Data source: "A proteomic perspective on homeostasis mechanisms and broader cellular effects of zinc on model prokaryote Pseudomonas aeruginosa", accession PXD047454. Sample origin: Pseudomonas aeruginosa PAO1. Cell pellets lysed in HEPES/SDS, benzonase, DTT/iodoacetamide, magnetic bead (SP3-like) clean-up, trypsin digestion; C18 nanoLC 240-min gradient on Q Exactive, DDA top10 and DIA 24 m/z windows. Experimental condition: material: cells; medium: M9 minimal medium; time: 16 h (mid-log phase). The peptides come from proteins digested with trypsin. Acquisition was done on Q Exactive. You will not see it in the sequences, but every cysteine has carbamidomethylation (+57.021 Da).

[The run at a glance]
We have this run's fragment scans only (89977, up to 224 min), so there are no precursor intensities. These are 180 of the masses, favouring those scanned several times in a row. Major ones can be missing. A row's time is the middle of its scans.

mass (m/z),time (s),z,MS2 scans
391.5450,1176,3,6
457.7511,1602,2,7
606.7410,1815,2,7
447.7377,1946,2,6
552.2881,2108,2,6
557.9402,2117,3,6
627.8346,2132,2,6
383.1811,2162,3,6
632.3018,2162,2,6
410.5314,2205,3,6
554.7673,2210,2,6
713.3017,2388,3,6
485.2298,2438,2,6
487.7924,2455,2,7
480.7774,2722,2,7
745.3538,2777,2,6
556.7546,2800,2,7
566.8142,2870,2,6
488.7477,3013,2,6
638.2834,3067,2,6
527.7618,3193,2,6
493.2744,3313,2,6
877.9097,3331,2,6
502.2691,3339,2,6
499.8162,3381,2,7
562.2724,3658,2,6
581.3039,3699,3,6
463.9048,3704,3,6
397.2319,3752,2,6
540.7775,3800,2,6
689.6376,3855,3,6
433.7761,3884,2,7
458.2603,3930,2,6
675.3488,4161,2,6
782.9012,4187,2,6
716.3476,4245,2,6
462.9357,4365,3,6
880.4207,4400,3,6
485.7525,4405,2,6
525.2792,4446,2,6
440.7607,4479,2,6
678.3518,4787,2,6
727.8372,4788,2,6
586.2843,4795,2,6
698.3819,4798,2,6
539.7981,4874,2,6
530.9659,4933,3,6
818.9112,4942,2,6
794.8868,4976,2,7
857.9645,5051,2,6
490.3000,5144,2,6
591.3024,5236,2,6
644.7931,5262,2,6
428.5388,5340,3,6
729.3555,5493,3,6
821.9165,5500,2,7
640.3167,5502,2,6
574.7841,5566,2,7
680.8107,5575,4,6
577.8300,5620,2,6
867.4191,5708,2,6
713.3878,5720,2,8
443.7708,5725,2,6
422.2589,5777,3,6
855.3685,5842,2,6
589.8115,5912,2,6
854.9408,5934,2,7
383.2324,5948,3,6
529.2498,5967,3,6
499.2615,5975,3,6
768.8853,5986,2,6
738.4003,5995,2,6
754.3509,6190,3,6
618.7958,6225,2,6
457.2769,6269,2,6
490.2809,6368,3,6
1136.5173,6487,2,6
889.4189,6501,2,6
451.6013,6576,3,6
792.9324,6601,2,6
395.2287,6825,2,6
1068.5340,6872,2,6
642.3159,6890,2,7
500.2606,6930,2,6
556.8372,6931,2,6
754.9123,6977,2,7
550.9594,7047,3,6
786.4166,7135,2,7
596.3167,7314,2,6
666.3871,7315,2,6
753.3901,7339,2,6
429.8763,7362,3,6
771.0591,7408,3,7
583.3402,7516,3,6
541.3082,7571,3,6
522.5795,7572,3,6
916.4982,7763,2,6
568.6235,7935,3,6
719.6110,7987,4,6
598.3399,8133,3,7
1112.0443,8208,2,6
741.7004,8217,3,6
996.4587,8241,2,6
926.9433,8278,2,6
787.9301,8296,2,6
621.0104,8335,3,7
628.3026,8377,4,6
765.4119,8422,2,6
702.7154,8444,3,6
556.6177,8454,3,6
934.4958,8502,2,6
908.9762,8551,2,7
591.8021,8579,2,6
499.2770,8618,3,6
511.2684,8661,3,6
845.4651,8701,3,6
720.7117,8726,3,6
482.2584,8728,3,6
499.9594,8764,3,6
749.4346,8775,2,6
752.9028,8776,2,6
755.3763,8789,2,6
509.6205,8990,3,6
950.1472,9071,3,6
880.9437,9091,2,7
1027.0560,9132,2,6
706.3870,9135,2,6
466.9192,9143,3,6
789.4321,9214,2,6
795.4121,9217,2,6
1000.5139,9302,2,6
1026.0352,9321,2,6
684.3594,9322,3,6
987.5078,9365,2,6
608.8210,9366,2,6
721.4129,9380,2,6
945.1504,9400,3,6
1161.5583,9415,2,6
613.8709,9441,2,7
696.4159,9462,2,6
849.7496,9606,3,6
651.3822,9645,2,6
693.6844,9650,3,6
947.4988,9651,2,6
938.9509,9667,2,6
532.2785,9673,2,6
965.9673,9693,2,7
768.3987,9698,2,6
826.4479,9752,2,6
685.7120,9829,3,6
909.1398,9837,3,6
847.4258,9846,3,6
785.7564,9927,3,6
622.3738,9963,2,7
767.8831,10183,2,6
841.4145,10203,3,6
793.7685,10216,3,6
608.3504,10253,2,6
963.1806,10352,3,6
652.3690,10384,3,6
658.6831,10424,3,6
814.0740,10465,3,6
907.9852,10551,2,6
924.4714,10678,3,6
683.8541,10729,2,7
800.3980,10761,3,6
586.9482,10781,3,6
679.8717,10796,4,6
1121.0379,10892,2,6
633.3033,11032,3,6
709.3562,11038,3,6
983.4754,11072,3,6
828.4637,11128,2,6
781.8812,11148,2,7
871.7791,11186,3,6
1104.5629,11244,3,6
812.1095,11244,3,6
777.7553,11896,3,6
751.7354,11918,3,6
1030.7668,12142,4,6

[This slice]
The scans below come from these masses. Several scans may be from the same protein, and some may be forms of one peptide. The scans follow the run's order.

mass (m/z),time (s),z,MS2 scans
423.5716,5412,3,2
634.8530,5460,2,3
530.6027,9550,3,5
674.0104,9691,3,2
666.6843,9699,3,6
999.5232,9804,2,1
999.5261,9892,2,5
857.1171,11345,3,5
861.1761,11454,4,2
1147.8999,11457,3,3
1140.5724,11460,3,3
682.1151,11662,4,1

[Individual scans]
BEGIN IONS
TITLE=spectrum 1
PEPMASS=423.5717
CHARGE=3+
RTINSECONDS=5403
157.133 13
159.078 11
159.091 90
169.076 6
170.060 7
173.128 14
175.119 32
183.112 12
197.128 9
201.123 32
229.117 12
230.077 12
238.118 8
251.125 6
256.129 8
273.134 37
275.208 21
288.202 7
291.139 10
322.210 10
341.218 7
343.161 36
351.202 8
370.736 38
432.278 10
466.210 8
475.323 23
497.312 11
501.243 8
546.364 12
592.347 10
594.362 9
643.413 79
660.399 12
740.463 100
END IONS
Possible peptides: {"LDNWPPASLKK": "near certain"}
Assigned peaks: y7 at 740.463, immonium W at 159.091, y6 at 643.413, y7++ at 370.736, b3 at 343.161, a2 at 201.123, y4 at 475.323, y2 at 275.208, DN internal at 230.077, y5 at 546.364, b2 at 229.117, AS internal at 159.078, y6++ at 322.210, PPASLK internal at 594.362, PAS internal at 256.129, PAS-H2O internal at 238.118

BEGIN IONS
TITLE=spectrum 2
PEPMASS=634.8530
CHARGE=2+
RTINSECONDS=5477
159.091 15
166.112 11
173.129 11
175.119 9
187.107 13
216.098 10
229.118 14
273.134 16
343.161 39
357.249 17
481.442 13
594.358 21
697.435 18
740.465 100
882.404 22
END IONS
The same neutral mass as scan 1, at another charge. The peaks in common include that scan's b2, b3 and y7.
Possible peptides: {"LDNWPPASLKK": "very likely"}
Assigned peaks: y7 at 740.465, b3 at 343.161, PPASLK internal at 594.358, immonium W at 159.091, b2 at 229.118

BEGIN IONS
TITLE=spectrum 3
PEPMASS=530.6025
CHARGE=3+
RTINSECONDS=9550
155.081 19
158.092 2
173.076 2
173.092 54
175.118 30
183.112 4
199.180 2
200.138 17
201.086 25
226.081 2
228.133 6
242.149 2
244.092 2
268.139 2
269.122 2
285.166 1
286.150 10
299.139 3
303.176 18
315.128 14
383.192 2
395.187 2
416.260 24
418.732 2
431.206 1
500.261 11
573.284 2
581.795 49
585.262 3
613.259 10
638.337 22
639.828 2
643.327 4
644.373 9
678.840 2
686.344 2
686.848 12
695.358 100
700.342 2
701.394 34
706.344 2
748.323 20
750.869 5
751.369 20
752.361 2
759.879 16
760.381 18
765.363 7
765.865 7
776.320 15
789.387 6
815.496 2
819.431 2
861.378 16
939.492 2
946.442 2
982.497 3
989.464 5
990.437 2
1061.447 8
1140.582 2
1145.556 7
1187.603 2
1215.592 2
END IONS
Possible peptides: not identified

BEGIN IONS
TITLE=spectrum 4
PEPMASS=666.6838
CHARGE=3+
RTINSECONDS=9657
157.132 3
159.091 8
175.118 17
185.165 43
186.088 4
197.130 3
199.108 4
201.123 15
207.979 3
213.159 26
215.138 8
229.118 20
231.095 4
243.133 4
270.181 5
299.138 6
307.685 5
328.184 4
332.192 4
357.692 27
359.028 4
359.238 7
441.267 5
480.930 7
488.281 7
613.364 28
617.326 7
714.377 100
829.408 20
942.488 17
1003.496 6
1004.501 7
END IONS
Possible peptides: {"LVLDLETNGTLDPEEAIR": "near certain"}
Assigned peaks: y6 at 714.377, a2 at 185.165, y6++ at 357.692, b2 at 213.159, y7 at 829.408, LD internal at 229.118, y8 at 942.488, y1 at 175.118, LD-CO internal at 201.123, TL internal at 215.138, y5 at 617.326, y4 at 488.281, y3 at 359.238, b4 at 441.267, VLD internal at 328.184, ET internal at 231.095, LE internal at 243.133, TL-H2O internal at 197.130

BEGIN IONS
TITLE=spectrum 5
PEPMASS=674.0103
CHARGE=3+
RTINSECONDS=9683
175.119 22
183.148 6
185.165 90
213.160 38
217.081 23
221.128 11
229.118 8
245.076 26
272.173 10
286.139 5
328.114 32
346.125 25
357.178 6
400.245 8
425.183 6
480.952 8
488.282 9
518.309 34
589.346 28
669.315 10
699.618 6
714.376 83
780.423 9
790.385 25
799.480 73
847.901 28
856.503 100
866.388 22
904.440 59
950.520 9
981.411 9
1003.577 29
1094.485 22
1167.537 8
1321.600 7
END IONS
Possible peptides: {"LVLDLETNGTLDPEEAIR with a sodium ion in place of a proton (+21.982 Da) (unlocalised)": "toss-up"}
Assigned peaks: a2 at 185.165, y6 at 714.376, y16++ at 904.440, b2 at 213.160, y15++ at 847.901, y14++ at 790.385, y1 at 175.119, y12++ at 669.315, y4 at 488.282, LD internal at 229.118

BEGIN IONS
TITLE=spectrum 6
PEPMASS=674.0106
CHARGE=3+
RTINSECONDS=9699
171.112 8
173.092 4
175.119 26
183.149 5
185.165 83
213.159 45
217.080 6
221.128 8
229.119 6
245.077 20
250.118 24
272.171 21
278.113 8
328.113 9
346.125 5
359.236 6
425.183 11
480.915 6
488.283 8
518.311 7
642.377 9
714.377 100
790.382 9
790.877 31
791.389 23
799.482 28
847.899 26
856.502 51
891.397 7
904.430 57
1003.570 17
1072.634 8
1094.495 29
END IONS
Possible peptides: {"LVLDLETNGTLDPEEAIR and a sodium ion in place of a proton (+21.982 Da), position not fixed by the fragments": "toss-up"}
Assigned peaks: y6 at 714.377, a2 at 185.165, y16++ at 904.430, b2 at 213.159, y15++ at 847.899, y1 at 175.119, y14++ at 790.382, y4 at 488.283, LD internal at 229.119, y3 at 359.236

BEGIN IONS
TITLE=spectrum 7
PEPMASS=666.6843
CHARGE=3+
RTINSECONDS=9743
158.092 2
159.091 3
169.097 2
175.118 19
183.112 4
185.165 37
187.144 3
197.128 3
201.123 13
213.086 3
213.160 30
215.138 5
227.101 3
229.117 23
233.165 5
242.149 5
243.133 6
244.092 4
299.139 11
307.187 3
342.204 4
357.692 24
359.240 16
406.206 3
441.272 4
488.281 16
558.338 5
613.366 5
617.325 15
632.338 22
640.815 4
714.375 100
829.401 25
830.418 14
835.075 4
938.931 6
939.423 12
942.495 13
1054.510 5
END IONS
Same precursor as scan 4. Recurring here: scan 4's y1, y3, y4, y5, y6, y6++, y7 and y8.
Possible peptides: {"LVLDLETNGTLDPEEAIR": "near certain"}
Assigned peaks: y6 at 714.375, a2 at 185.165, b2 at 213.160, y7 at 829.401, y6++ at 357.692, LD internal at 229.117, y1 at 175.118, y4 at 488.281, y3 at 359.240, y5 at 617.325, LD-CO internal at 201.123, y8 at 942.495, LE internal at 243.133, TL internal at 215.138, b4 at 441.272, LDL internal at 342.204, TL-CO internal at 187.144, PE internal at 227.101, DP internal at 213.086, TL-H2O internal at 197.128, y1-NH3 at 158.092

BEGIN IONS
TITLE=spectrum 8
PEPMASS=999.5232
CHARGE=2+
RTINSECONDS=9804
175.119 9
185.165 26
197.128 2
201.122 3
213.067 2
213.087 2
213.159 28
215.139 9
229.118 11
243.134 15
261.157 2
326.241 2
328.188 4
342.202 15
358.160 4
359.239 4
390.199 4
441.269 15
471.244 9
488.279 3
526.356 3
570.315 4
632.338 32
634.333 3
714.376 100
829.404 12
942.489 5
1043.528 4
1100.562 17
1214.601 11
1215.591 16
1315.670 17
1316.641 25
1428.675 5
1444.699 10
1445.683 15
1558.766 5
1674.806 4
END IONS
Same neutral mass as scan 7, in a different charge state. Recurring here: scan 7's b2, b4, y1, y3, y4, y6, y7 and y8.
Possible peptides: {"LVLDLETNGTLDPEEAIR": "near certain"}
Assigned peaks: y6 at 714.376, b2 at 213.159, a2 at 185.165, y10 at 1100.562, b4 at 441.269, LDL internal at 342.202, LE internal at 243.134, y7 at 829.404, LD internal at 229.118, y11 at 1214.601, y13 at 1444.699, y1 at 175.119, TL internal at 215.139, LDLE internal at 471.244, y8 at 942.489, DLE internal at 358.160, y9 at 1043.528, y3 at 359.239, VLD internal at 328.188, y4 at 488.279, LD-CO internal at 201.122, b3 at 326.241, TL-H2O internal at 197.128, DP internal at 213.087

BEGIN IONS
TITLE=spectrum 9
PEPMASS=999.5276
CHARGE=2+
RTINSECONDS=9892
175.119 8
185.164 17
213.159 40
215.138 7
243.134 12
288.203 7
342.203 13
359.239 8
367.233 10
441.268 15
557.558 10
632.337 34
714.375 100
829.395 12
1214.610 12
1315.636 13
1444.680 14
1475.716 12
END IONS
Same precursor as scan 8. The peaks in common include scan 8's b2, b4, y1, y3, y6, y7, y11 and y13.
Possible peptides: {"LVLDLETNGTLDPEEAIR": "near certain"}
Assigned peaks: y6 at 714.375, b2 at 213.159, a2 at 185.164, b4 at 441.268, y13 at 1444.680, y12 at 1315.636, LDL internal at 342.203, LE internal at 243.134, y11 at 1214.610, y7 at 829.395, y1 at 175.119, y3 at 359.239, y2 at 288.203, TL internal at 215.138

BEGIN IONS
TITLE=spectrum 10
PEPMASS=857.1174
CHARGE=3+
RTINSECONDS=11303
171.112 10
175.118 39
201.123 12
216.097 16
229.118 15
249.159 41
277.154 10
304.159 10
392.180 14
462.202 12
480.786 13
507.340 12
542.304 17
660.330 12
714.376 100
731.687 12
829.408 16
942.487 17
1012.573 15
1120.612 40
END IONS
Compared with scan 9, this peptide measures about 571.29 Da heavier. Shared peaks include that scan's y1, y6 and y7. Shifted by that mass: scan 9's b4 to 1012.573 (b9 here).
Possible peptides: {"TNLDKLVLDLETNGTLDPEEAIR": "very likely"}
Assigned peaks: y6 at 714.376, y1 at 175.118, y8 at 942.487, b2 at 216.097, y7 at 829.408, b9 at 1012.573, LD internal at 229.118, LD-CO internal at 201.123

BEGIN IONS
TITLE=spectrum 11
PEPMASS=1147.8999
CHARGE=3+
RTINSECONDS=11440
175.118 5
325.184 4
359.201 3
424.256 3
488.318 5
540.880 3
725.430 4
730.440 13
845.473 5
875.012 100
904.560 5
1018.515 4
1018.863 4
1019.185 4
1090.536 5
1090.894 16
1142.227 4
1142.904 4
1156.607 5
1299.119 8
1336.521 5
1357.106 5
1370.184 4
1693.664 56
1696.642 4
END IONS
Possible peptides: {"GDSEPVVEEQEDEIDPILLRPVDDLELTVR + a sodium ion in place of a proton (+21.982 Da) (site open)": "toss-up"}
Assigned peaks: y15++ at 875.012, b15 at 1693.664, y6 at 730.440, b23++ at 1299.119, y1 at 175.118, y7 at 845.473, b12 at 1336.521, y10 at 1156.607, y4 at 488.318, prec-NH3+++ at 1142.227

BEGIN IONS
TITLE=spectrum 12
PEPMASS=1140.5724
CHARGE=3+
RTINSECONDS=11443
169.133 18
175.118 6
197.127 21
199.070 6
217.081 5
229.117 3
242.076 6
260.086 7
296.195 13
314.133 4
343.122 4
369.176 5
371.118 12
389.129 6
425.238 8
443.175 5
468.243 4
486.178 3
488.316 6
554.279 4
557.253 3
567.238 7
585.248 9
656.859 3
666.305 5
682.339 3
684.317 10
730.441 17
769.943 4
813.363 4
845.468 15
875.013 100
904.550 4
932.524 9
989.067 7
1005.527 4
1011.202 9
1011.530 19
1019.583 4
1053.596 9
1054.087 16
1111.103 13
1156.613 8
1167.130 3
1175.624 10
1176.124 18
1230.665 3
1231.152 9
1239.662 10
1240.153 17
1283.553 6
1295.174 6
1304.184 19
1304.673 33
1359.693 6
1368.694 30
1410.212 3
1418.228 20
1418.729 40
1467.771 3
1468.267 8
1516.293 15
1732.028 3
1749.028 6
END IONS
Possible peptides: {"GDSEPVVEEQEDEIDPILLRPVDDLELTVR": "near certain"}
Assigned peaks: y15++ at 875.013, y24++ isotope at 1418.729, y23++ at 1368.694, PV internal at 197.127, y24++ at 1418.228, y22++ at 1304.184, PV-CO internal at 169.133, y20++ isotope at 1176.124, y21++ isotope at 1240.153, y6 at 730.441, y7 at 845.468, y26++ at 1516.293, y19++ at 1111.103, PVV internal at 296.195, b4-H2O at 371.118, y20++ at 1175.624, b7 at 684.317, y21++ at 1239.662, b6 at 585.248, y18++ at 1053.596, y16++ at 932.524, y21-NH3++ at 1231.152, EPVV internal at 425.238, y25++ isotope at 1468.267, y10 at 1156.613, b3 at 260.086, b6-H2O at 567.238, y17++ at 989.067, b3-H2O at 242.076, y23-H2O++ at 1359.693, y15 at 1749.028, SE-H2O internal at 199.070, y4 at 488.316, y1 at 175.118, b4 at 389.129, y22-H2O++ at 1295.174, b7-H2O at 666.305, SE internal at 217.081, PVVEE internal at 554.279, y13++ at 769.943, b8 at 813.363, SEP internal at 314.133, a6 at 557.253, y25++ at 1467.771, VE internal at 229.117, y11++ at 656.859, b5 at 486.178, PVVEEQ internal at 682.339

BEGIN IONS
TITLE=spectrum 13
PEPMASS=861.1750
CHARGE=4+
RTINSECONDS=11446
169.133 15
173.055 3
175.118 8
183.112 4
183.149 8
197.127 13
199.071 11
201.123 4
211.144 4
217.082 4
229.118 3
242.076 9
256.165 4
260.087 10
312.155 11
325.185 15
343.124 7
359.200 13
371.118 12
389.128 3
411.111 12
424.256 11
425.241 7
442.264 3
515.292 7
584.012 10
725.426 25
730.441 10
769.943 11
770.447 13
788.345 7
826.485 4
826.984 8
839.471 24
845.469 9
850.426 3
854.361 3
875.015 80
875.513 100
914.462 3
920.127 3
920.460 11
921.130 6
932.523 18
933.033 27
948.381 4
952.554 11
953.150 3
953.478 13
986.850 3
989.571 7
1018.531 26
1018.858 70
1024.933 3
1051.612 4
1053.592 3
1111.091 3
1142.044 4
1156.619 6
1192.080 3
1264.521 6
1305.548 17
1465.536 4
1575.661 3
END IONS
Possible peptides: no peptide assigned

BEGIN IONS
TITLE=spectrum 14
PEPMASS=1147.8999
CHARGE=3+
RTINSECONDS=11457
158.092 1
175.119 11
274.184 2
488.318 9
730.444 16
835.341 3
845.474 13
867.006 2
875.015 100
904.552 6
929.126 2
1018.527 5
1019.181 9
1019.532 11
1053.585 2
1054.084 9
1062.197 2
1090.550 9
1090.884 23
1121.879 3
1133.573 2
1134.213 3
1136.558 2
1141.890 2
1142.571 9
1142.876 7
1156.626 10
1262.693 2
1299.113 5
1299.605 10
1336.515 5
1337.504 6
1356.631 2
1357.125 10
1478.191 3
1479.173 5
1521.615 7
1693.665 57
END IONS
Possible peptides: {"GDSEPVVEEQEDEIDPILLRPVDDLELTVR and a sodium ion in place of a proton (+21.982 Da), position not fixed by the fragments": "toss-up"}
Assigned peaks: y15++ at 875.015, b15 at 1693.665, y6 at 730.444, y7 at 845.474, y1 at 175.119, b23++ isotope at 1299.605, y10 at 1156.626, y4 at 488.318, b12 at 1336.515, b23++ at 1299.113, b8 at 835.341, prec-H2O+++ at 1141.890, b24++ at 1356.631, y18++ at 1053.585, y2 at 274.184, y1-NH3 at 158.092

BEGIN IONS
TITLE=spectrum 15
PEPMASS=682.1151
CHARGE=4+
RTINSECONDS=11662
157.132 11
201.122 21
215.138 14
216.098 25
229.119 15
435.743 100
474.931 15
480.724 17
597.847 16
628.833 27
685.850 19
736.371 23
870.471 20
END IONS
Possible peptides: {"TNLDKLVLDLETNGTLDPEEAIRR": "toss-up"}
Assigned peaks: y7++ at 435.743, y11++ at 628.833, b2 at 216.098, y13++ at 736.371, LD-CO internal at 201.122, y7 at 870.471, y12++ at 685.850, LD internal at 229.119, TL internal at 215.138

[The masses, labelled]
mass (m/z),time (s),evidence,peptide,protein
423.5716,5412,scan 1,LDNWPPASLKK,rpoA
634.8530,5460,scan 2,LDNWPPASLKK,rpoA
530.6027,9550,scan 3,unknown,-
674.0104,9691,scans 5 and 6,"LVLDLETNGTLDPEEAIR, carrying a sodium ion in place of a proton (+21.982 Da) at an undetermined site (only a guess)","rpoA, if the peptide is right"
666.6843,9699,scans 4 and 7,LVLDLETNGTLDPEEAIR,rpoA
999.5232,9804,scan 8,LVLDLETNGTLDPEEAIR,rpoA
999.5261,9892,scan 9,LVLDLETNGTLDPEEAIR,rpoA
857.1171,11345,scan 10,TNLDKLVLDLETNGTLDPEEAIR,rpoA
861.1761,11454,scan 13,unknown,-
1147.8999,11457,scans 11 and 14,"GDSEPVVEEQEDEIDPILLRPVDDLELTVR plus a sodium ion in place of a proton (+21.982 Da), site not determined (only a guess)","rpoA, if the peptide is right"
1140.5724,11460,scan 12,GDSEPVVEEQEDEIDPILLRPVDDLELTVR,rpoA
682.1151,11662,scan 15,TNLDKLVLDLETNGTLDPEEAIRR (uncertain),"rpoA, if the peptide is right"

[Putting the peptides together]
- Scans 1, 2, 4, 7, 8, 9, 10 and 12: 4 peptides of DNA-directed RNA polymerase subunit alpha (rpoA, O52760). These scans cover residues 195-217, 235-264 and 317-327 of its 333 residues. Scans 5, 6, 11, 14 and 15 may belong here too.